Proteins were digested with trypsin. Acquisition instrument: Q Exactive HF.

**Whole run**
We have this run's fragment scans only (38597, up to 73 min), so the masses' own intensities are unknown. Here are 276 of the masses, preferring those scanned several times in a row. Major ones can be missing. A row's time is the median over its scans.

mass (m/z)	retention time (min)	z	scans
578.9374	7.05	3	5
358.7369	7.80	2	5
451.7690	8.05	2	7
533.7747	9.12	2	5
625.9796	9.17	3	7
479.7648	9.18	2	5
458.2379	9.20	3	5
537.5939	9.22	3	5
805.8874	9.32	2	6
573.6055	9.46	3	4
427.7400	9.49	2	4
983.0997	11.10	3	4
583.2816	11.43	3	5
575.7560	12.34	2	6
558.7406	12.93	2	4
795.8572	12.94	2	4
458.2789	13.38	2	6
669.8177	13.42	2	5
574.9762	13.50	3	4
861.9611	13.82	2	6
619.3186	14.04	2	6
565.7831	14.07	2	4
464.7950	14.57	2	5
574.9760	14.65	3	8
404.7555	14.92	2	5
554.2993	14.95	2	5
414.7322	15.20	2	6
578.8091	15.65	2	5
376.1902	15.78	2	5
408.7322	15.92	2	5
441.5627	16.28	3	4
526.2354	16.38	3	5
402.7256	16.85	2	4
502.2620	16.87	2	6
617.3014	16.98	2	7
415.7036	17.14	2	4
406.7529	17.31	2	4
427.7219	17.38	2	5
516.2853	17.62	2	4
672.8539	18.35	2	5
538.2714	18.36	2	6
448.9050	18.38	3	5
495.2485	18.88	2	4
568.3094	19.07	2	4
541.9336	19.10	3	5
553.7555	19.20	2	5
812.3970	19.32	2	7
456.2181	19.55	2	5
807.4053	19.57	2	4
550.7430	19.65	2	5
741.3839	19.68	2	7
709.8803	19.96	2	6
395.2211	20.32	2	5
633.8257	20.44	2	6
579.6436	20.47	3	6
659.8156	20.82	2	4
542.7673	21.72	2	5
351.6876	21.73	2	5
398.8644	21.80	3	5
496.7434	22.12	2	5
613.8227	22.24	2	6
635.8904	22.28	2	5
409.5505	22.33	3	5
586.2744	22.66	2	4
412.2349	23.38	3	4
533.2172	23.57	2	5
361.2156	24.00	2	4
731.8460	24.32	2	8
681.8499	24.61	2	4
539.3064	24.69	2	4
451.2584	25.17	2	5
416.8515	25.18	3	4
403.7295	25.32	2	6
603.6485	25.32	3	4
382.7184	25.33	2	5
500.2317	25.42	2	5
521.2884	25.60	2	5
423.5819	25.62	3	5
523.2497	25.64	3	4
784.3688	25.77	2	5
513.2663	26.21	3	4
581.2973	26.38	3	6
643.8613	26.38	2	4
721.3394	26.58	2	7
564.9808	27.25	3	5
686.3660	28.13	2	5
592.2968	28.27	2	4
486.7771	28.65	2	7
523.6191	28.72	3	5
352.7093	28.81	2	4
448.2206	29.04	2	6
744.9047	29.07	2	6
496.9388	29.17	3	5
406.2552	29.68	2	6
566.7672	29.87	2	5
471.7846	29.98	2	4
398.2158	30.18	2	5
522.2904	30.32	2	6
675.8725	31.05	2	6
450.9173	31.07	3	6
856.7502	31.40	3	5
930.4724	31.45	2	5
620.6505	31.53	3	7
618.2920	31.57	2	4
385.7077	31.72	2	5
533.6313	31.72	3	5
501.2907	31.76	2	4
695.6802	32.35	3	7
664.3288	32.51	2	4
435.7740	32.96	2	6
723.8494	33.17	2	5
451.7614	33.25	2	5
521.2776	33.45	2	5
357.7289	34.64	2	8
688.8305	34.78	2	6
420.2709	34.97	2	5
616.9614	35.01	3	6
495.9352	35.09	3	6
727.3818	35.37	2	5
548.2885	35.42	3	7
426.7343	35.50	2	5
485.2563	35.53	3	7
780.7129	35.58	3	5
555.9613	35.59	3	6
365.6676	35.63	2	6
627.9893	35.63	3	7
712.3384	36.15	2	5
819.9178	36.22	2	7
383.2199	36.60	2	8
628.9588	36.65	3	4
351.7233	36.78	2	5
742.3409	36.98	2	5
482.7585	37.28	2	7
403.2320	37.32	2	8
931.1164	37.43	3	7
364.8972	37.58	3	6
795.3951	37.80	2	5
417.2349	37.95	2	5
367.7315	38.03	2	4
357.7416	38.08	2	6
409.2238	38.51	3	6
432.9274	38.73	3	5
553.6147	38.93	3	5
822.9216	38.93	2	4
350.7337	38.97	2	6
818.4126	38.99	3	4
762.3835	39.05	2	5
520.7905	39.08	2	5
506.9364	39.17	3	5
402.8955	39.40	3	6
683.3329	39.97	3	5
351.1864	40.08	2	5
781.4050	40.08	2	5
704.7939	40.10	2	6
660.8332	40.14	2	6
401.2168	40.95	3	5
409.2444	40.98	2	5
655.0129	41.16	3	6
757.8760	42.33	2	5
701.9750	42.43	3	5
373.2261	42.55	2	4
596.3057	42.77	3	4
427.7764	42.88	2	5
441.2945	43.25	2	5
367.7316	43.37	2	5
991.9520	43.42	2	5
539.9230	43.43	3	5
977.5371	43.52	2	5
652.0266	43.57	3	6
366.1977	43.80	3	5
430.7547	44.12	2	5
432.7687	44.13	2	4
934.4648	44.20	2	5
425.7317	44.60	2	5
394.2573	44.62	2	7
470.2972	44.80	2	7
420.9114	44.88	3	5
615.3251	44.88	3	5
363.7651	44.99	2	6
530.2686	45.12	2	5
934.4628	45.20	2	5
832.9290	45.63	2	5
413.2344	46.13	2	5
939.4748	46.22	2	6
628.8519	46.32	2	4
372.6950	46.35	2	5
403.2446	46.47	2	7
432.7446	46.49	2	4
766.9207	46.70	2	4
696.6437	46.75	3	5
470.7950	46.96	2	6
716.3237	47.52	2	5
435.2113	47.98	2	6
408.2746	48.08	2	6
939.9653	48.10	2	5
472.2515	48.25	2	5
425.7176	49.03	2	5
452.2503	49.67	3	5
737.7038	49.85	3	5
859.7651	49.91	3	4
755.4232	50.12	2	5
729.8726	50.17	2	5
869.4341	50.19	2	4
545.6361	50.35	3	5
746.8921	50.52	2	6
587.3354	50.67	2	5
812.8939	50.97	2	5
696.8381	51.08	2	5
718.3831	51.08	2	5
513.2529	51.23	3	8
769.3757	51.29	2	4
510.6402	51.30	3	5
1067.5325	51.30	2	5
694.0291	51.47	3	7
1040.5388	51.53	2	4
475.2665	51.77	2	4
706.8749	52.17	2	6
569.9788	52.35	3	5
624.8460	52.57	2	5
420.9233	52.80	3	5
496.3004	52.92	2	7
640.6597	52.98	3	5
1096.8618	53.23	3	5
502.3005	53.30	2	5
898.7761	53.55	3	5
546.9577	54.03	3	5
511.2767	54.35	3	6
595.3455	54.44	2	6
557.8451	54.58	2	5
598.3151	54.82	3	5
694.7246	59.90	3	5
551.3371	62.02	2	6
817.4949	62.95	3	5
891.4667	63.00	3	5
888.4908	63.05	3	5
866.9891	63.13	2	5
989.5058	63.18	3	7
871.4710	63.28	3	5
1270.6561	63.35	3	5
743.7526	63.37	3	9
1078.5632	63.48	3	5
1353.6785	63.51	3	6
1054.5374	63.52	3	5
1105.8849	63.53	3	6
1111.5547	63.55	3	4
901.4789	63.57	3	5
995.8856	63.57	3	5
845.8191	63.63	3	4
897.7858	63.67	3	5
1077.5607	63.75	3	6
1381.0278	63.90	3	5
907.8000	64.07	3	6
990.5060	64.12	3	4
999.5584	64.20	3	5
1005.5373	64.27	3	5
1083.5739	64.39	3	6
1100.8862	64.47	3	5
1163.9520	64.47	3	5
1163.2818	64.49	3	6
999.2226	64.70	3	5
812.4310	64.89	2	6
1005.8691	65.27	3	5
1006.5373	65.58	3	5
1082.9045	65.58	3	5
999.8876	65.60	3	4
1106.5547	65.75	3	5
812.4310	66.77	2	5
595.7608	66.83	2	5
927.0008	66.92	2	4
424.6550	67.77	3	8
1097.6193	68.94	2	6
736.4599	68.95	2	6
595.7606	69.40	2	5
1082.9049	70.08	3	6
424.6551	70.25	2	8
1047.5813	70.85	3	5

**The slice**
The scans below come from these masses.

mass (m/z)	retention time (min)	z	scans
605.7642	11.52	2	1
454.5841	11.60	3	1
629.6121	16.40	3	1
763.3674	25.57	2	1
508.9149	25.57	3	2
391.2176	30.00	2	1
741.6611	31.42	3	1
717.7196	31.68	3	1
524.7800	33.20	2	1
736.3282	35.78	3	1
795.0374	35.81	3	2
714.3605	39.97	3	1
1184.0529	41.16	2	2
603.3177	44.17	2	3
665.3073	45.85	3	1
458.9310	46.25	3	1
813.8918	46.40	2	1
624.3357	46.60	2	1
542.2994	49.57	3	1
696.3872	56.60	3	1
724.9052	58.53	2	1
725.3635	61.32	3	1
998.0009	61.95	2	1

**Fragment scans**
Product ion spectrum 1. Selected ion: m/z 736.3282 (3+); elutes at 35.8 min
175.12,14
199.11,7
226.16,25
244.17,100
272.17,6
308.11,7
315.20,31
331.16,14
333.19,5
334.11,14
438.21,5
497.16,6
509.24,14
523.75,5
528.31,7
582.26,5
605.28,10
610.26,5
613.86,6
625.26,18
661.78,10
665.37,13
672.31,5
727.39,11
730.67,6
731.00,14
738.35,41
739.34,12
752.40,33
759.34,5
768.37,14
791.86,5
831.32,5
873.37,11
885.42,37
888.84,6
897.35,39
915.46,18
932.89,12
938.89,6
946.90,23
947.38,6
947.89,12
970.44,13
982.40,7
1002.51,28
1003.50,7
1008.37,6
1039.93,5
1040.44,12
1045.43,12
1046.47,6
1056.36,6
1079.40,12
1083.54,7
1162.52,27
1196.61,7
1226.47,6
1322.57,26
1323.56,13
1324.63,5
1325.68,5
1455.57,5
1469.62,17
Call: KSDMYLFC[Carbamidomethyl]C[Carbamidomethyl]SYSHNVAPK
Estimated confidence: high
Peak identities:
| m/z | ion |
|---|---|
| 199.11 | b2-NH3 |
| 226.16 | y2-H2O |
| 244.17 | y2 |
| 308.11 | internal FC[Carbamidomethyl] |
| 315.20 | y3 |
| 331.16 | b3 |
| 333.19 | y6²⁺ |
| 334.11 | internal SDM |
| 438.21 | internal SHNV |
| 528.31 | y5 |
| 625.26 | b5 |
| 661.78 | y11²⁺ |
| 665.37 | y6 |
| 738.35 | b6 |
| 752.40 | y7 |
| 791.86 | y13²⁺ |
| 831.32 | b13-H2O²⁺ |
| 885.42 | b7 |
| 888.84 | b14-NH3²⁺ |
| 897.35 | b14²⁺ |
| 915.46 | y8 |
| 946.90 | b15²⁺ |
| 982.40 | b16²⁺ |
| 1002.51 | y9 |
| 1039.93 | y17²⁺ |
| 1040.44 | y17²⁺ isotope |
| 1045.43 | b8 |
| 1162.52 | y10 |
| 1322.57 | y11 |
| 1455.57 | b11 |
| 1469.62 | y12 |

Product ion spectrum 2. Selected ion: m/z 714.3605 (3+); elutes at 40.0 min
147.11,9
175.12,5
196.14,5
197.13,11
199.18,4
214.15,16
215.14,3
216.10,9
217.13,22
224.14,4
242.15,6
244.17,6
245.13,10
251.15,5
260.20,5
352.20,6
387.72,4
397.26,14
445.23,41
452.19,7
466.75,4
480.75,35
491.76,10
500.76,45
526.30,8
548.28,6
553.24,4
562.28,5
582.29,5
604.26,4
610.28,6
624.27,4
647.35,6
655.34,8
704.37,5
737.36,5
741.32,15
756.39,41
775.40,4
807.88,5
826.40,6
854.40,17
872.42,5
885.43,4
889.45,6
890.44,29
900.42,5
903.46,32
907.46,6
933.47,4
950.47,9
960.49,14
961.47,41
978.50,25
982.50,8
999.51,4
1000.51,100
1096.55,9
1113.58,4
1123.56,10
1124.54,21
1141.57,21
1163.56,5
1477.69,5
Call: QLLETHGAGAYPFTEEHIK
Estimated confidence: high
Peak identities:
| m/z | ion |
|---|---|
| 147.11 | y1 |
| 214.15 | a2 |
| 217.13 | internal PF-CO |
| 224.14 | b2-H2O |
| 242.15 | b2 |
| 245.13 | internal PF |
| 251.15 | internal HI |
| 260.20 | y2 |
| 397.26 | y3 |
| 445.23 | b9-H2O²⁺ |
| 480.75 | b10-H2O²⁺ |
| 491.76 | y8-H2O²⁺ |
| 500.76 | y8²⁺ |
| 526.30 | y4 |
| 562.28 | b11-H2O²⁺ |
| 582.29 | y9²⁺ |
| 604.26 | internal PFTEE |
| 655.34 | y5 |
| 704.37 | b6-H2O |
| 741.32 | internal PFTEEH |
| 756.39 | y6 |
| 889.45 | b9-H2O |
| 890.44 | b9-NH3 |
| 903.46 | y7 |
| 907.46 | b9 |
| 950.47 | y17²⁺ |
| 960.49 | b10-H2O |
| 961.47 | b10-NH3 |
| 978.50 | b10 |
| 982.50 | y8-H2O |
| 1000.51 | y8 |
| 1123.56 | b11-H2O |
| 1124.54 | b11-NH3 |
| 1141.57 | b11 |
| 1163.56 | y9 |

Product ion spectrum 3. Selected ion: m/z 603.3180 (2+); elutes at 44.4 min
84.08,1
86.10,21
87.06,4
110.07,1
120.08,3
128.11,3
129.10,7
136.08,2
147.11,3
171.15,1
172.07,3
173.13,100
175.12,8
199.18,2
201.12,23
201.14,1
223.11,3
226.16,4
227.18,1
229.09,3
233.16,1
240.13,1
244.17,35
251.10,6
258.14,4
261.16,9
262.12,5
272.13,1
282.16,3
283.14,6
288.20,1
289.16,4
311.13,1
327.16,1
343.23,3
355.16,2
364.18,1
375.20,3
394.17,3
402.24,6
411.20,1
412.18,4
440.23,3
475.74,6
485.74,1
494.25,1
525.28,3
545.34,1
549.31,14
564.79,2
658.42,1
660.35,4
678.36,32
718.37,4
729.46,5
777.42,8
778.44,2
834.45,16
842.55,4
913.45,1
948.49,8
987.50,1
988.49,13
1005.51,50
Call: SIGNGVEFLNR
Estimated confidence: high
Peak identities:
| m/z | ion |
|---|---|
| 86.10 | L/I immonium |
| 87.06 | N immonium |
| 120.08 | F immonium |
| 172.07 | internal GN |
| 173.13 | a2 |
| 175.12 | y1 |
| 201.12 | b2 |
| 229.09 | internal GNG |
| 233.16 | internal FL-CO |
| 240.13 | b3-H2O |
| 258.14 | b3 |
| 261.16 | internal FL |
| 272.13 | y2-NH3 |
| 289.16 | y2 |
| 355.16 | b4-NH3 |
| 375.20 | internal FLN |
| 402.24 | y3 |
| 411.20 | b5-H2O |
| 412.18 | b5-NH3 |
| 494.25 | y9-H2O²⁺ |
| 549.31 | y4 |
| 660.35 | y5-H2O |
| 678.36 | y5 |
| 777.42 | y6 |
| 834.45 | y7 |
| 948.49 | y8 |
| 987.50 | y9-H2O |
| 988.49 | y9-NH3 |
| 1005.51 | y9 |

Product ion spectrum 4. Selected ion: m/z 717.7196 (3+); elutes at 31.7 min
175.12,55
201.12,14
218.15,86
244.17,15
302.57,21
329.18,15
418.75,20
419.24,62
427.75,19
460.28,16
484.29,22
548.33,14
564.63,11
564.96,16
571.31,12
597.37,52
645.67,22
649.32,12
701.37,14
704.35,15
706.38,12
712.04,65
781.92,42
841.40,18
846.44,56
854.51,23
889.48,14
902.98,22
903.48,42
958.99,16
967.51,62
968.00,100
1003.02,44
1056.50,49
Call: RVEVLKEIQSQHDELEAK
Estimated confidence: high
Peak identities:
| m/z | ion |
|---|---|
| 201.12 | y2-NH3 |
| 218.15 | y2 |
| 329.18 | y3-H2O |
| 418.75 | b7-H2O²⁺ |
| 419.24 | b7-NH3²⁺ |
| 427.75 | b7²⁺ |
| 460.28 | y4 |
| 484.29 | b4 |
| 548.33 | b9²⁺ |
| 571.31 | y5-H2O |
| 597.37 | b5 |
| 649.32 | y11²⁺ |
| 704.35 | y6 |
| 712.04 | p-NH3³⁺ |
| 781.92 | b13²⁺ |
| 841.40 | y7 |
| 846.44 | b14²⁺ |
| 854.51 | b7 |
| 902.98 | b15²⁺ |
| 903.48 | b15²⁺ isotope |
| 958.99 | b16-NH3²⁺ |
| 967.51 | b16²⁺ |
| 1003.02 | b17²⁺ |
| 1056.50 | y9 |

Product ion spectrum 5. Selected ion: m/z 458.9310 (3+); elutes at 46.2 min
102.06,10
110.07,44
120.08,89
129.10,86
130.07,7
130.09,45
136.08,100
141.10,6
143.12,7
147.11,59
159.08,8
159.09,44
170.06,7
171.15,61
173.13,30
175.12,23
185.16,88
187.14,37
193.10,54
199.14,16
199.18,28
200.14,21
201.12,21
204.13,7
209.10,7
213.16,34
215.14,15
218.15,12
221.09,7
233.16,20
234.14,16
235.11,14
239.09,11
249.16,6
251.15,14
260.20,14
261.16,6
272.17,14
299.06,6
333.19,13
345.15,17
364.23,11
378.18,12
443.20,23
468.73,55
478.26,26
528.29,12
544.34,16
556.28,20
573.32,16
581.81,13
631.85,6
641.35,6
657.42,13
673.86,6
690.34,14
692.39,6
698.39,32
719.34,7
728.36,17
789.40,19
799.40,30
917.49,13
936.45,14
Call: LVLLHASYPFSK
Estimated confidence: low
Lower-ranked matches: IVLLHASYPFSK, low
Peak identities under the best match:
| m/z | ion |
|---|---|
| 110.07 | H immonium |
| 120.08 | F immonium |
| 129.10 | y1-H2O |
| 130.09 | y1-NH3 |
| 136.08 | Y immonium |
| 147.11 | y1 |
| 159.08 | internal AS |
| 185.16 | a2 |
| 209.10 | internal HA |
| 213.16 | b2 |
| 234.14 | y2 |
| 235.11 | internal FS |
| 251.15 | internal LH |
| 364.23 | internal LLH |
| 468.73 | y8²⁺ |
| 478.26 | y4 |
| 581.81 | y10²⁺ |
| 728.36 | y6 |
| 799.40 | y7 |
| 936.45 | y8 |

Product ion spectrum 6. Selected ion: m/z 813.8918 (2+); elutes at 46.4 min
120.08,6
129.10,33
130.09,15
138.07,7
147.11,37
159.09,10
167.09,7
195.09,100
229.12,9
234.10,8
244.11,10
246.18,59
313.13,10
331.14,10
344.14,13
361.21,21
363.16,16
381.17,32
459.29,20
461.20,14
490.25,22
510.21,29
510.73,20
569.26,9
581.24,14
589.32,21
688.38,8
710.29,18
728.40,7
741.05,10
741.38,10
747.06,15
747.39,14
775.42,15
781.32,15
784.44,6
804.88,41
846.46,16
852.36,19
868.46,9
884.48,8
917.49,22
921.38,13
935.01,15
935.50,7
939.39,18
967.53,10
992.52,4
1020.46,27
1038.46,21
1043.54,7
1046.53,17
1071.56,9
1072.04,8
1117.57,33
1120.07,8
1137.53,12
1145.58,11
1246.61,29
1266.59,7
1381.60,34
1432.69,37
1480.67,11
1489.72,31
Call: HGWESEAAAVVEDVK
Estimated confidence: high
Peak identities:
| m/z | ion |
|---|---|
| 129.10 | y1-H2O |
| 130.09 | y1-NH3 |
| 147.11 | y1 |
| 159.09 | W immonium |
| 167.09 | a2 |
| 195.09 | b2 |
| 229.12 | internal VE |
| 244.11 | internal GW |
| 246.18 | y2 |
| 361.21 | y3 |
| 363.16 | b3-H2O |
| 381.17 | b3 |
| 461.20 | b9-H2O²⁺ |
| 490.25 | y4 |
| 510.21 | b4 |
| 510.73 | b10-H2O²⁺ |
| 569.26 | b11²⁺ |
| 589.32 | y5 |
| 688.38 | y6 |
| 804.88 | p-H2O²⁺ |
| 921.38 | b9-H2O |
| 939.39 | b9 |
| 1020.46 | b10-H2O |
| 1038.46 | b10 |
| 1117.57 | y11 |
| 1137.53 | b11 |
| 1246.61 | y12 |
| 1266.59 | b12 |
| 1381.60 | b13 |
| 1432.69 | y13 |
| 1480.67 | b14 |
| 1489.72 | y14 |

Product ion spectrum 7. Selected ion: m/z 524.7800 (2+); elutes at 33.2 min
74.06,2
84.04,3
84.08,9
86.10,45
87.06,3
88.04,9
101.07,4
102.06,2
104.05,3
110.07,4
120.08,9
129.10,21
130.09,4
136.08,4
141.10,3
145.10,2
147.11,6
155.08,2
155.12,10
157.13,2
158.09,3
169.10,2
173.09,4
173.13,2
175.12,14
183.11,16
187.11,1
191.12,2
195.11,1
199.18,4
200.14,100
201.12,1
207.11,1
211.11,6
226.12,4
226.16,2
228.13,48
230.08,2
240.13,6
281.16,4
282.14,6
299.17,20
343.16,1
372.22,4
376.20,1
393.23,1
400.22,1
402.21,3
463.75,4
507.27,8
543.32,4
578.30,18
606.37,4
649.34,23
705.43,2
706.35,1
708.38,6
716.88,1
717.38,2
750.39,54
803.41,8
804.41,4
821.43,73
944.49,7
Call: NLATAANFAR
Estimated confidence: high
Peak identities:
| m/z | ion |
|---|---|
| 74.06 | T immonium |
| 86.10 | L/I immonium |
| 87.06 | a1 |
| 120.08 | F immonium |
| 145.10 | internal AT-CO |
| 155.08 | internal AT-H2O |
| 158.09 | y1-NH3 |
| 173.09 | internal AT |
| 175.12 | y1 |
| 200.14 | a2 |
| 211.11 | b2-NH3 |
| 228.13 | b2 |
| 281.16 | b3-H2O |
| 282.14 | b3-NH3 |
| 299.17 | b3 |
| 372.22 | a4 |
| 376.20 | y3-NH3 |
| 393.23 | y3 |
| 400.22 | b4 |
| 402.21 | y8-H2O²⁺ |
| 507.27 | y4 |
| 578.30 | y5 |
| 649.34 | y6 |
| 750.39 | y7 |
| 803.41 | b8 |
| 804.41 | y8-NH3 |
| 821.43 | y8 |

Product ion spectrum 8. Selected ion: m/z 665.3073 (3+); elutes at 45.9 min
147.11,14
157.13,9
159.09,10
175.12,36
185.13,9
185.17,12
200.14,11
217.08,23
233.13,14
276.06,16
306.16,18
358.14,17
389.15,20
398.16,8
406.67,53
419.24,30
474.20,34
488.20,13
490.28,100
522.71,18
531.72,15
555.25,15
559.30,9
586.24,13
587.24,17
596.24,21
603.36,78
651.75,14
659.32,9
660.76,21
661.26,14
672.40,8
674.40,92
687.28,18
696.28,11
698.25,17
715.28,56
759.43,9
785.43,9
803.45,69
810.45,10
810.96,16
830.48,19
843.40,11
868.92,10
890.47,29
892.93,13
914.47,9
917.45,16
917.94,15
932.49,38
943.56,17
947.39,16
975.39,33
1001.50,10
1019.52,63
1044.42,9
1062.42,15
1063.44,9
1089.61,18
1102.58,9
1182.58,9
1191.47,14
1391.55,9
Call: C[Carbamidomethyl]PGRDEPYSEEAIALMR
Estimated confidence: high
Peak identities:
| m/z | ion |
|---|---|
| 157.13 | internal AI-CO |
| 175.12 | y1 |
| 185.13 | internal AI |
| 217.08 | internal SE |
| 306.16 | y2 |
| 358.14 | b6²⁺ |
| 398.16 | b7-NH3²⁺ |
| 406.67 | b7²⁺ |
| 419.24 | y3 |
| 488.20 | b8²⁺ |
| 490.28 | y4 |
| 522.71 | b9-H2O²⁺ |
| 531.72 | b9²⁺ |
| 555.25 | internal PGRDE |
| 586.24 | b5 |
| 587.24 | b10-H2O²⁺ |
| 596.24 | b10²⁺ |
| 603.36 | y5 |
| 651.75 | b11-H2O²⁺ |
| 660.76 | b11²⁺ |
| 674.40 | y6 |
| 687.28 | b12-H2O²⁺ |
| 696.28 | b12²⁺ |
| 698.25 | b6-NH3 |
| 715.28 | b6 |
| 785.43 | y7-H2O |
| 803.45 | y7 |
| 868.92 | y15²⁺ |
| 914.47 | y8-H2O |
| 917.45 | y16²⁺ |
| 932.49 | y8 |
| 975.39 | b8 |
| 1001.50 | y9-H2O |
| 1019.52 | y9 |
| 1044.42 | b9-H2O |
| 1062.42 | b9 |
| 1182.58 | y10 |
| 1191.47 | b10 |
| 1391.55 | b12 |

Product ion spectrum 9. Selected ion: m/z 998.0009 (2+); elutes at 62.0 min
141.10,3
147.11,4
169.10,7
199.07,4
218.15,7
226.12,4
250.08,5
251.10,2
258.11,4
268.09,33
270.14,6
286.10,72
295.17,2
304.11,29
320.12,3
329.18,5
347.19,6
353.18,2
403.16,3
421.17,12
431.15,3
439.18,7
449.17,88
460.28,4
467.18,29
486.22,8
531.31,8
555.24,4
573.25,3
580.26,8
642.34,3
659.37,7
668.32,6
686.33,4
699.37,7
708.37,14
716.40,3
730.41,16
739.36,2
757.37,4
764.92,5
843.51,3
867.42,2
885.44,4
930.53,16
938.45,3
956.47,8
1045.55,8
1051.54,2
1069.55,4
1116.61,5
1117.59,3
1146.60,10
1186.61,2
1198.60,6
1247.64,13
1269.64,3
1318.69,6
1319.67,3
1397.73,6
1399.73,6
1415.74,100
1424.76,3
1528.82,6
Call: [Acetyl]-SSSYLPATTESLALANEAK
Estimated confidence: high
Peak identities:
| m/z | ion |
|---|---|
| 141.10 | internal PA-CO |
| 147.11 | y1 |
| 169.10 | internal PA |
| 199.07 | b2-H2O |
| 218.15 | y2 |
| 251.10 | internal SY |
| 270.14 | internal PAT |
| 286.10 | b3-H2O |
| 304.11 | b3 |
| 329.18 | y3-H2O |
| 347.19 | y3 |
| 439.18 | a4 |
| 449.17 | b4-H2O |
| 467.18 | b4 |
| 580.26 | b5 |
| 699.37 | y7-NH3 |
| 708.37 | y14²⁺ |
| 716.40 | y7 |
| 764.92 | y15²⁺ |
| 1045.55 | y10 |
| 1146.60 | y11 |
| 1247.64 | y12 |
| 1318.69 | y13 |
| 1397.73 | y14-H2O |
| 1415.74 | y14 |
| 1528.82 | y15 |

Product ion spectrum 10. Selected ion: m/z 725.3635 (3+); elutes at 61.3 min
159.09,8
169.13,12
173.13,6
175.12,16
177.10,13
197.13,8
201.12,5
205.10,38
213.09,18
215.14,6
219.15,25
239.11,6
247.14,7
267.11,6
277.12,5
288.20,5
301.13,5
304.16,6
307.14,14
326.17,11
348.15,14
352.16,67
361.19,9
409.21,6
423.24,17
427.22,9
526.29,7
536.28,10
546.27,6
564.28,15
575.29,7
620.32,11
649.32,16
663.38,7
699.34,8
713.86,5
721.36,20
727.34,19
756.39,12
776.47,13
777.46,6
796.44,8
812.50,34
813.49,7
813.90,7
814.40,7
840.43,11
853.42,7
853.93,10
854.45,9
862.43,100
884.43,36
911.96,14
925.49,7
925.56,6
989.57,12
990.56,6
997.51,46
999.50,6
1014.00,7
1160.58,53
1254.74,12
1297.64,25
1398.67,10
Call: FGFVPDLTHYLYTSNMLR
Estimated confidence: high
Peak identities:
| m/z | ion |
|---|---|
| 169.13 | internal VP-CO |
| 175.12 | y1 |
| 177.10 | a2 |
| 197.13 | internal VP |
| 205.10 | b2 |
| 213.09 | internal PD |
| 215.14 | internal LT |
| 219.15 | internal FV-CO |
| 239.11 | internal TH |
| 247.14 | internal FV |
| 288.20 | y2 |
| 301.13 | internal HY |
| 304.16 | internal GFV |
| 326.17 | internal PDL |
| 352.16 | b3 |
| 361.19 | y6²⁺ |
| 427.22 | internal PDLT |
| 564.28 | internal PDLTH |
| 620.32 | y5 |
| 649.32 | y10²⁺ |
| 721.36 | y6 |
| 727.34 | internal PDLTHY |
| 756.39 | y12²⁺ |
| 813.90 | y13²⁺ |
| 814.40 | y13²⁺ isotope |
| 853.42 | y14-H2O²⁺ |
| 853.93 | y14-H2O²⁺ isotope |
| 862.43 | y14²⁺ |
| 884.43 | y7 |
| 911.96 | y15²⁺ |
| 997.51 | y8 |
| 1014.00 | y17²⁺ |
| 1160.58 | y9 |
| 1297.64 | y10 |
| 1398.67 | y11 |

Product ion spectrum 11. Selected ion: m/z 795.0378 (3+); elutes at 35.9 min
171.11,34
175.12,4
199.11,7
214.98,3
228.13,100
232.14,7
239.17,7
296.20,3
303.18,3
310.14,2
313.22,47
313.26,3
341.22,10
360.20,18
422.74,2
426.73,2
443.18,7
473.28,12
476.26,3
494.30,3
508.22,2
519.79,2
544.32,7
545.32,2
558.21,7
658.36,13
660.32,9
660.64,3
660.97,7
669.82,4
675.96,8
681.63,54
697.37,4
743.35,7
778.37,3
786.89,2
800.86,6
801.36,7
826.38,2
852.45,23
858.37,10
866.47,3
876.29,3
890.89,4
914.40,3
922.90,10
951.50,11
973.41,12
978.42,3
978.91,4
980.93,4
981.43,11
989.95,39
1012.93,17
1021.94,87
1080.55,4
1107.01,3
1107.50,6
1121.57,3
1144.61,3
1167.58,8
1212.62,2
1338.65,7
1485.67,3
Call: AVGLPTEDDM[Oxidation]GNSEVGHNALGAGR
Estimated confidence: high
Peak identities:
| m/z | ion |
|---|---|
| 171.11 | b2 |
| 175.12 | y1 |
| 199.11 | internal PT |
| 228.13 | b3 |
| 232.14 | y2 |
| 303.18 | y3 |
| 313.22 | a4 |
| 341.22 | b4 |
| 360.20 | y4 |
| 426.73 | y9²⁺ |
| 443.18 | internal PTED |
| 473.28 | y5 |
| 476.26 | y10²⁺ |
| 544.32 | y6 |
| 558.21 | internal PTEDD |
| 658.36 | y7 |
| 669.82 | y14²⁺ |
| 743.35 | y15²⁺ |
| 800.86 | y16²⁺ |
| 801.36 | y16²⁺ isotope |
| 826.38 | y17-CH4SO²⁺ |
| 852.45 | y9 |
| 858.37 | y17²⁺ |
| 890.89 | y18-CH4SO²⁺ |
| 922.90 | y18²⁺ |
| 951.50 | y10 |
| 973.41 | y19²⁺ |
| 989.95 | y20-CH4SO²⁺ |
| 1012.93 | y20-H2O²⁺ |
| 1021.94 | y20²⁺ |
| 1080.55 | y11 |
| 1107.01 | y22²⁺ |
| 1167.58 | y12 |
| 1338.65 | y14 |
| 1485.67 | y15 |

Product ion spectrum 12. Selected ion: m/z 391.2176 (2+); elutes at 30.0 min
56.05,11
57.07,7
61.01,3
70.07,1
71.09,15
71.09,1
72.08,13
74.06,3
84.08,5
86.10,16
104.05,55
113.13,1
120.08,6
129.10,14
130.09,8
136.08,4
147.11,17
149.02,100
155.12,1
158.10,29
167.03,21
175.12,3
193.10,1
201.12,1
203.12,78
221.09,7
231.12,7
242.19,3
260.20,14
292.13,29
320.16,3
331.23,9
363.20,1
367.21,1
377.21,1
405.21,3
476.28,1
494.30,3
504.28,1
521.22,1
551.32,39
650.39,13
Call: MVGYALK
Estimated confidence: high
Peak identities:
| m/z | ion |
|---|---|
| 72.08 | V immonium |
| 84.08 | K-NH3 immonium |
| 86.10 | L/I immonium |
| 104.05 | M immonium |
| 129.10 | y1-H2O |
| 130.09 | y1-NH3 |
| 136.08 | Y immonium |
| 147.11 | y1 |
| 193.10 | internal GY-CO |
| 203.12 | a2 |
| 221.09 | internal GY |
| 231.12 | b2 |
| 242.19 | y2-H2O |
| 260.20 | y2 |
| 292.13 | internal GYA |
| 320.16 | internal VGY |
| 331.23 | y3 |
| 405.21 | internal GYAL |
| 494.30 | y4 |
| 551.32 | y5 |
| 650.39 | y6 |

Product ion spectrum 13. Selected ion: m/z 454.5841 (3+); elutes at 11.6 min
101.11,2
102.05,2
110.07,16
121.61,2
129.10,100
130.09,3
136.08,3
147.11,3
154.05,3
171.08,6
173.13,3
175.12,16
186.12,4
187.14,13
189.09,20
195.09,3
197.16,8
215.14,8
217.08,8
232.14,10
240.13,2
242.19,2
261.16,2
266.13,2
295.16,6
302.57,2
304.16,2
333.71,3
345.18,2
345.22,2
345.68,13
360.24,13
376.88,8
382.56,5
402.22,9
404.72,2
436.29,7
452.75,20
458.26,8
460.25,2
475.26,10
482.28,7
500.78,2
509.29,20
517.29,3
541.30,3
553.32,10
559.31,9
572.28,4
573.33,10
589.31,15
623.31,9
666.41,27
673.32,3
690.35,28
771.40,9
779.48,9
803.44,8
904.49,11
Call: SEKITITNDKGR
Estimated confidence: high
Peak identities:
| m/z | ion |
|---|---|
| 101.11 | K immonium |
| 102.05 | E immonium |
| 175.12 | y1 |
| 186.12 | internal KG |
| 187.14 | internal IT-CO |
| 189.09 | a2 |
| 215.14 | internal IT |
| 217.08 | b2 |
| 232.14 | y2 |
| 242.19 | internal KI |
| 295.16 | y5²⁺ |
| 345.18 | b3 |
| 345.68 | y6²⁺ |
| 360.24 | y3 |
| 382.56 | y10³⁺ |
| 402.22 | y7²⁺ |
| 452.75 | y8²⁺ |
| 458.26 | b4 |
| 475.26 | y4 |
| 500.78 | y9-NH3²⁺ |
| 509.29 | y9²⁺ |
| 541.30 | b5-H2O |
| 559.31 | b5 |
| 572.28 | y5-NH3 |
| 573.33 | y10²⁺ |
| 589.31 | y5 |
| 673.32 | y6-NH3 |
| 690.35 | y6 |
| 803.44 | y7 |
| 904.49 | y8 |

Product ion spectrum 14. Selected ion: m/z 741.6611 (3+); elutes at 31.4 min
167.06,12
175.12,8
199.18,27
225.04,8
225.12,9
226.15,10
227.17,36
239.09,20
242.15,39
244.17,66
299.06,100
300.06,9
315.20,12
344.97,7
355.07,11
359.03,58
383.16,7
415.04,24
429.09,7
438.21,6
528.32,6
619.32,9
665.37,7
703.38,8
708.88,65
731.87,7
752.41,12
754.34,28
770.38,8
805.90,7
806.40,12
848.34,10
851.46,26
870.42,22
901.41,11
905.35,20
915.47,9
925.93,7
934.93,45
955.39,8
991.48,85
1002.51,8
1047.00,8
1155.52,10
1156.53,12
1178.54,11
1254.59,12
Against scan 1, this peptide measures about 16.00 Da heavier. The peaks in common include that scan's y2, y3, y5, y6, y7 and y8. Shifted by that mass, divided by the ion's charge: that scan's b6 to 754.34, b7 to 901.41, b14²⁺ to 905.35.
Call: KSDM[Oxidation]YLFC[Carbamidomethyl]C[Carbamidomethyl]SYSHNVAPK
Estimated confidence: high
Peak identities:
| m/z | ion |
|---|---|
| 226.15 | y2-H2O |
| 244.17 | y2 |
| 315.20 | y3 |
| 528.32 | y5 |
| 665.37 | y6 |
| 752.41 | y7 |
| 754.34 | b6 |
| 848.34 | b13²⁺ |
| 901.41 | b7 |
| 905.35 | b14²⁺ |
| 915.47 | y8 |

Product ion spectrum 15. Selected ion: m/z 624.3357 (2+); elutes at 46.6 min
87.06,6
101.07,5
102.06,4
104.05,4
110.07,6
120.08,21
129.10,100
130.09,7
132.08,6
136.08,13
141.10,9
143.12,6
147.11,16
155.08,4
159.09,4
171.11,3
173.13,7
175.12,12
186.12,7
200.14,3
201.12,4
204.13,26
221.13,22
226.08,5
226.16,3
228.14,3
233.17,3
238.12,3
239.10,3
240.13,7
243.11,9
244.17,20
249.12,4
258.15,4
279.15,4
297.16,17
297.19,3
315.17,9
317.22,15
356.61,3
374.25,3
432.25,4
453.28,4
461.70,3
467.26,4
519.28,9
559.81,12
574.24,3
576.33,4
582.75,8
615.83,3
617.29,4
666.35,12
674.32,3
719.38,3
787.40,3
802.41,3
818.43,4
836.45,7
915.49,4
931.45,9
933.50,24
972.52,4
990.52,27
Call: [Acetyl]-SKGPGLFSDIGK
Estimated confidence: high
Peak identities:
| m/z | ion |
|---|---|
| 102.06 | a1 |
| 120.08 | F immonium |
| 129.10 | y1-H2O |
| 130.09 | y1-NH3 |
| 143.12 | internal GL-CO |
| 147.11 | y1 |
| 155.08 | internal GP |
| 171.11 | internal GL |
| 186.12 | y2-H2O |
| 204.13 | y2 |
| 240.13 | b2-H2O |
| 258.15 | b2 |
| 297.16 | b3-H2O |
| 315.17 | b3 |
| 317.22 | y3 |
| 467.26 | y9²⁺ |
| 519.28 | y5 |
| 559.81 | y11²⁺ |
| 617.29 | internal PGLFSD |
| 666.35 | y6 |
| 836.45 | y8 |
| 915.49 | y9-H2O |
| 931.45 | b9 |
| 933.50 | y9 |
| 972.52 | y10-H2O |
| 990.52 | y10 |

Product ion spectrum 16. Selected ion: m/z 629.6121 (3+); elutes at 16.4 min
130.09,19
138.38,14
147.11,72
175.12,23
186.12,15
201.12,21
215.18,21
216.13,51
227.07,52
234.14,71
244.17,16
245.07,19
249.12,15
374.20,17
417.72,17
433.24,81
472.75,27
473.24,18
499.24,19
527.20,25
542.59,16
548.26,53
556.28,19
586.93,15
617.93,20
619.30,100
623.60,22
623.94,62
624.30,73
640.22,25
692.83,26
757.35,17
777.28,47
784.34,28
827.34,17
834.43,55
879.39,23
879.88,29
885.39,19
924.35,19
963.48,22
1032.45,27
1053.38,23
Call: [Acetyl]-SDEEHHFESKADAGASK
Estimated confidence: high
Peak identities:
| m/z | ion |
|---|---|
| 130.09 | y1-NH3 |
| 147.11 | y1 |
| 216.13 | y2-H2O |
| 227.07 | b2-H2O |
| 234.14 | y2 |
| 245.07 | b2 |
| 374.20 | y8²⁺ |
| 417.72 | y9²⁺ |
| 433.24 | y5 |
| 473.24 | y10-H2O²⁺ |
| 527.20 | b8²⁺ |
| 548.26 | y6 |
| 619.30 | y7 |
| 623.60 | p-H2O³⁺ |
| 623.94 | p-NH3³⁺ |
| 624.30 | y12²⁺ |
| 640.22 | b5 |
| 692.83 | y13²⁺ |
| 757.35 | y14²⁺ |
| 777.28 | b6 |
| 827.34 | b15²⁺ |
| 834.43 | y9 |
| 879.39 | y16²⁺ |
| 879.88 | y16²⁺ isotope |
| 924.35 | b7 |
| 963.48 | y10 |
| 1053.38 | b8 |

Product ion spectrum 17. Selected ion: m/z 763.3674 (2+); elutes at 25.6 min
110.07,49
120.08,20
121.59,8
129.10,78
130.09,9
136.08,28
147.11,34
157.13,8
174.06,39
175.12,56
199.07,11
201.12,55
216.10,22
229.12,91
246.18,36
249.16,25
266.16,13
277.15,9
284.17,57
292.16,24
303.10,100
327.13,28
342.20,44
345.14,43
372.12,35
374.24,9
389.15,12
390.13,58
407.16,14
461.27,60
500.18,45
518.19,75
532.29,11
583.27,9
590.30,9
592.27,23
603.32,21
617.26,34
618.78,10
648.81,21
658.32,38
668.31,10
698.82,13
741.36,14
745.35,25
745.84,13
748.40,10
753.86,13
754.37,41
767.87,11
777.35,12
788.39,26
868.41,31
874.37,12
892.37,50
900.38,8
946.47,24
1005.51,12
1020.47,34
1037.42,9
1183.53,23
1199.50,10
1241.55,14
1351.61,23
Call: DLLYKDYQSDHK as its M+1 isotope
Estimated confidence: high
Peak identities:
| m/z | ion |
|---|---|
| 110.07 | H immonium |
| 129.10 | y1-H2O |
| 130.09 | y1-NH3 |
| 136.08 | Y immonium |
| 147.11 | y1 |
| 201.12 | a2 |
| 229.12 | b2 |
| 266.16 | y2-H2O |
| 284.17 | y2 |
| 342.20 | b3 |
| 407.16 | internal DYQ |
| 583.27 | y9-H2O²⁺ |
| 592.27 | y9²⁺ |
| 648.81 | y10²⁺ |
| 748.40 | b6 |
| 753.86 | p-H2O²⁺ |
| 777.35 | y6 |
| 874.37 | y7-H2O |
| 892.37 | y7 |
| 1020.47 | y8 |
| 1183.53 | y9 |
| 1241.55 | b10 |

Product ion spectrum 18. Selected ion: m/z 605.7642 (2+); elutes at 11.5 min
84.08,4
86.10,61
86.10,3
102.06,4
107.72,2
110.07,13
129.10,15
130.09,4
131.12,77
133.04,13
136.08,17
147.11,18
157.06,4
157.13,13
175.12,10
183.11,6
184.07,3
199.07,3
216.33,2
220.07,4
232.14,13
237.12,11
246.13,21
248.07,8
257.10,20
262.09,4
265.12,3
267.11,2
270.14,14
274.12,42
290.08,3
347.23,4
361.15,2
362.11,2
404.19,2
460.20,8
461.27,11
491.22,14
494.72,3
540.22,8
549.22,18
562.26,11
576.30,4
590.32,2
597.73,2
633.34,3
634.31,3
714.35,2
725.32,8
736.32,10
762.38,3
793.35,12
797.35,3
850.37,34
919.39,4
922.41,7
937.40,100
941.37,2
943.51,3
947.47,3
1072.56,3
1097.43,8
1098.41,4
Call: LC[Carbamidomethyl]SGGC[Carbamidomethyl]DNTVK
Estimated confidence: high
Peak identities:
| m/z | ion |
|---|---|
| 84.08 | K-NH3 immonium |
| 86.10 | L/I immonium |
| 129.10 | y1-H2O |
| 130.09 | y1-NH3 |
| 133.04 | C(cam) immonium |
| 147.11 | y1 |
| 220.07 | internal C[Carbamidomethyl]S-CO |
| 246.13 | a2 |
| 248.07 | internal C[Carbamidomethyl]S |
| 274.12 | b2 |
| 347.23 | y3 |
| 361.15 | b3 |
| 362.11 | internal C[Carbamidomethyl]SGG |
| 460.20 | y9-H2O²⁺ |
| 461.27 | y4 |
| 540.22 | y10-H2O²⁺ |
| 549.22 | y10²⁺ |
| 576.30 | y5 |
| 736.32 | y6 |
| 793.35 | y7 |
| 850.37 | y8 |
| 919.39 | y9-H2O |
| 937.40 | y9 |
| 1097.43 | y10 |

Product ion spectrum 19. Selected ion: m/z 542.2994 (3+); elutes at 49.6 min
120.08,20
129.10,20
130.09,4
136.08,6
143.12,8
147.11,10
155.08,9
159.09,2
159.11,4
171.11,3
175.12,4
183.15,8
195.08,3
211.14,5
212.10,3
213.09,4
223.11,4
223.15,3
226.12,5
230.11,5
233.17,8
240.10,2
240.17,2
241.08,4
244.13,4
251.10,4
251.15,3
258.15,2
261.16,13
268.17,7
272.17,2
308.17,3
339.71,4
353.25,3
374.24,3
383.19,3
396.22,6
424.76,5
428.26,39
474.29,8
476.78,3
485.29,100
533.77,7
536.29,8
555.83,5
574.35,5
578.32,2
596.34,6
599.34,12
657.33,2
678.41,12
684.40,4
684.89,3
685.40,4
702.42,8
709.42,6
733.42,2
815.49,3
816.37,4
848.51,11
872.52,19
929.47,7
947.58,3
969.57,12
Call: QEGLSYVGIHIPVGR
Estimated confidence: high
Peak identities:
| m/z | ion |
|---|---|
| 136.08 | Y immonium |
| 175.12 | y1 |
| 230.11 | a2 |
| 240.10 | b2-H2O |
| 241.08 | b2-NH3 |
| 258.15 | internal GLS |
| 308.17 | internal GIH |
| 339.71 | y6²⁺ |
| 424.76 | y8²⁺ |
| 428.26 | y4 |
| 474.29 | y9²⁺ |
| 533.77 | b10-H2O²⁺ |
| 536.29 | p-H2O³⁺ |
| 555.83 | y10²⁺ |
| 599.34 | y11²⁺ |
| 678.41 | y6 |
| 848.51 | y8 |
| 929.47 | b9-H2O |
| 947.58 | y9 |

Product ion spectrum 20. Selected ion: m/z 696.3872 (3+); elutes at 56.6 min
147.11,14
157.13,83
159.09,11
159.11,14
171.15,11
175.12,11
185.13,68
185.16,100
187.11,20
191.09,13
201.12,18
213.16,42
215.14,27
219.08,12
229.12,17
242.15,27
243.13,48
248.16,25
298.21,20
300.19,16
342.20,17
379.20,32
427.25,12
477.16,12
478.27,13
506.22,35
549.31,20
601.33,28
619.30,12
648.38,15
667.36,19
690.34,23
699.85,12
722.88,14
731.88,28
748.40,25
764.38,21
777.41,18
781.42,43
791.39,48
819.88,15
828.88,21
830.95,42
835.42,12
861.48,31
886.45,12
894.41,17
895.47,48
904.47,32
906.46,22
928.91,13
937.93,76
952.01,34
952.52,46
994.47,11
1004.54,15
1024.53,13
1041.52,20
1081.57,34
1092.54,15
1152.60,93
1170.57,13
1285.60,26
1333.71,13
Call: ALLEVVESGGKNIEVAVMTK
Estimated confidence: high
Peak identities:
| m/z | ion |
|---|---|
| 147.11 | y1 |
| 157.13 | a2 |
| 185.13 | b2 |
| 248.16 | y2 |
| 298.21 | b3 |
| 342.20 | internal LEV |
| 379.20 | y3 |
| 427.25 | b4 |
| 478.27 | y4 |
| 549.31 | y5 |
| 648.38 | y6 |
| 667.36 | y13²⁺ |
| 722.88 | y14-H2O²⁺ |
| 731.88 | y14²⁺ |
| 777.41 | y7 |
| 781.42 | y15²⁺ |
| 830.95 | y16²⁺ |
| 895.47 | y17²⁺ |
| 952.01 | y18²⁺ |
| 952.52 | y18²⁺ isotope |
| 1004.54 | y9 |
| 1333.71 | y13 |

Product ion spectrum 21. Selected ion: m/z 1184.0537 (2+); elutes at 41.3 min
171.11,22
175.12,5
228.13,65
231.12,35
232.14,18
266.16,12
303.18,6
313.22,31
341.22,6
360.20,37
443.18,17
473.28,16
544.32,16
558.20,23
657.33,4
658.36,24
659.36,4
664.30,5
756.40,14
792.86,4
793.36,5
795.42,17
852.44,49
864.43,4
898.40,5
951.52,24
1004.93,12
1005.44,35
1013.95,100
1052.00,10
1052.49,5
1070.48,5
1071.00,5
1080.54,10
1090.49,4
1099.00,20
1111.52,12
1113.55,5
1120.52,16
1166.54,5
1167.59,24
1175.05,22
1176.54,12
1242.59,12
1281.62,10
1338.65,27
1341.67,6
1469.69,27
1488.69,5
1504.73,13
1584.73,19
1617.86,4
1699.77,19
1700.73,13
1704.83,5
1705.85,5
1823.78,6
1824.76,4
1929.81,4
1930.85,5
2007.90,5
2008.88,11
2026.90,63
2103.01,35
Compared with scan 11, this peptide measures about 16.00 Da lighter. Recurring here: scan 11's y5, y6, y7, y9, y10, y11, y12 and y14. Moved by the same mass, divided by the ion's charge: that scan's y15 to 1469.69, y16²⁺ to 792.86, y20²⁺ to 1013.95, y22²⁺ to 1099.00.
Call: AVGLPTEDDMGNSEVGHNALGAGR
Estimated confidence: high
Peak identities:
| m/z | ion |
|---|---|
| 171.11 | b2 |
| 175.12 | y1 |
| 228.13 | b3 |
| 232.14 | y2 |
| 303.18 | y3 |
| 313.22 | a4 |
| 341.22 | b4 |
| 360.20 | y4 |
| 443.18 | internal PTED |
| 473.28 | y5 |
| 544.32 | y6 |
| 558.20 | internal PTEDD |
| 658.36 | y7 |
| 792.86 | y16²⁺ |
| 793.36 | y16²⁺ isotope |
| 795.42 | y8 |
| 852.44 | y9 |
| 951.52 | y10 |
| 1004.93 | y20-H2O²⁺ |
| 1005.44 | y20-NH3²⁺ |
| 1013.95 | y20²⁺ |
| 1070.48 | y21²⁺ |
| 1080.54 | y11 |
| 1090.49 | y22-NH3²⁺ |
| 1099.00 | y22²⁺ |
| 1167.59 | y12 |
| 1175.05 | p-H2O²⁺ |
| 1281.62 | y13 |
| 1338.65 | y14 |
| 1469.69 | y15 |
| 1584.73 | y16 |
| 1823.78 | b18 |
| 2007.90 | b20 |
| 2008.88 | y20-H2O |
| 2026.90 | y20 |

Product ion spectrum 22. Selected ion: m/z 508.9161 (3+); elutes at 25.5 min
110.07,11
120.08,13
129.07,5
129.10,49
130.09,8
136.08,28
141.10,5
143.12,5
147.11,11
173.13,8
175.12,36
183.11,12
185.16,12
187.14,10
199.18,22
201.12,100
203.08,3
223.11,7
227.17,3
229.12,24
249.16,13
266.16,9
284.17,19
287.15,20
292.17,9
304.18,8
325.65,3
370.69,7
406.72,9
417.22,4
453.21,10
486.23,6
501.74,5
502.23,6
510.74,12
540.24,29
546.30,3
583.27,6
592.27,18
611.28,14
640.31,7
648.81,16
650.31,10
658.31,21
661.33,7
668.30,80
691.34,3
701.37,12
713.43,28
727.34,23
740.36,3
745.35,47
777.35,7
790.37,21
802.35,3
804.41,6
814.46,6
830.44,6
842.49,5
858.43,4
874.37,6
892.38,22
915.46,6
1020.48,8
Call: DLLYKDYQSDHK
Estimated confidence: high
Peak identities:
| m/z | ion |
|---|---|
| 110.07 | H immonium |
| 129.10 | y1-H2O |
| 130.09 | y1-NH3 |
| 136.08 | Y immonium |
| 147.11 | y1 |
| 201.12 | a2 |
| 229.12 | b2 |
| 266.16 | y2-H2O |
| 284.17 | y2 |
| 486.23 | y4 |
| 501.74 | y8-H2O²⁺ |
| 510.74 | y8²⁺ |
| 583.27 | y9-H2O²⁺ |
| 592.27 | y9²⁺ |
| 648.81 | y10²⁺ |
| 777.35 | y6 |
| 874.37 | y7-H2O |
| 892.38 | y7 |
| 1020.48 | y8 |

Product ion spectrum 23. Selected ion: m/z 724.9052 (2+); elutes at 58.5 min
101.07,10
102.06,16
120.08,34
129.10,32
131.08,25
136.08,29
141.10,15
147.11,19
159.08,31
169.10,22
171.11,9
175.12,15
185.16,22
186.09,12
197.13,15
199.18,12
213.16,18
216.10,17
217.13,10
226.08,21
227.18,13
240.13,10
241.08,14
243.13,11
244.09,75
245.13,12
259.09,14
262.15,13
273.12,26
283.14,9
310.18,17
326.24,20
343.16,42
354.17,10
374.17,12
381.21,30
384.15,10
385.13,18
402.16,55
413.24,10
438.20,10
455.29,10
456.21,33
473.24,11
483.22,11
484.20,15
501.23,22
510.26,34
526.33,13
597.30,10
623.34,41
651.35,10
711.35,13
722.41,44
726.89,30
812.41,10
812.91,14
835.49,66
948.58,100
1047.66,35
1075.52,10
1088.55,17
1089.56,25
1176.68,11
Call: SANEVILVIEAYK
Estimated confidence: high
Peak identities:
| m/z | ion |
|---|---|
| 102.06 | E immonium |
| 129.10 | y1-H2O |
| 131.08 | a2 |
| 136.08 | Y immonium |
| 147.11 | y1 |
| 159.08 | b2 |
| 185.16 | internal VI-CO |
| 186.09 | internal AN |
| 199.18 | internal IL-CO |
| 213.16 | internal VI |
| 216.10 | internal NE-CO |
| 226.08 | internal NE-H2O |
| 227.18 | internal IL |
| 243.13 | internal IE |
| 244.09 | internal NE |
| 245.13 | a3 |
| 273.12 | b3 |
| 310.18 | y2 |
| 326.24 | internal VIL |
| 343.16 | internal NEV |
| 374.17 | a4 |
| 381.21 | y3 |
| 384.15 | b4-H2O |
| 385.13 | b4-NH3 |
| 402.16 | b4 |
| 413.24 | internal VIEA |
| 455.29 | internal EVIL |
| 473.24 | a5 |
| 483.22 | b5-H2O |
| 484.20 | b5-NH3 |
| 501.23 | b5 |
| 510.26 | y4 |
| 623.34 | y5 |
| 722.41 | y6 |
| 835.49 | y7 |
| 948.58 | y8 |
| 1176.68 | y10 |

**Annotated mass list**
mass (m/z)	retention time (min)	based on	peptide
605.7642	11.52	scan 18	LC[Carbamidomethyl]SGGC[Carbamidomethyl]DNTVK
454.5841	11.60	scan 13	SEKITITNDKGR
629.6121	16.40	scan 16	[Acetyl]-SDEEHHFESKADAGASK
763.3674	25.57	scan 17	DLLYKDYQSDHK as its M+1 isotope
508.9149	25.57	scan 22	DLLYKDYQSDHK
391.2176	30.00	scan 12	MVGYALK
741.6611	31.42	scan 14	KSDM[Oxidation]YLFC[Carbamidomethyl]C[Carbamidomethyl]SYSHNVAPK
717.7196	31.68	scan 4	RVEVLKEIQSQHDELEAK
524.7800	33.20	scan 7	NLATAANFAR
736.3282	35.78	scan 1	KSDMYLFC[Carbamidomethyl]C[Carbamidomethyl]SYSHNVAPK
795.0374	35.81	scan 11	AVGLPTEDDM[Oxidation]GNSEVGHNALGAGR
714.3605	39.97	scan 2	QLLETHGAGAYPFTEEHIK
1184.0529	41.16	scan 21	AVGLPTEDDMGNSEVGHNALGAGR
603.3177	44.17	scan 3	SIGNGVEFLNR
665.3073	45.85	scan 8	C[Carbamidomethyl]PGRDEPYSEEAIALMR
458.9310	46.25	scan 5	LVLLHASYPFSK (I or L uncertain)
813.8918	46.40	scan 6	HGWESEAAAVVEDVK
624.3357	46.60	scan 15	[Acetyl]-SKGPGLFSDIGK
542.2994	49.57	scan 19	QEGLSYVGIHIPVGR
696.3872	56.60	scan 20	ALLEVVESGGKNIEVAVMTK
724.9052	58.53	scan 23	SANEVILVIEAYK
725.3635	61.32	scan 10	FGFVPDLTHYLYTSNMLR
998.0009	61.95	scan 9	[Acetyl]-SSSYLPATTESLALANEAK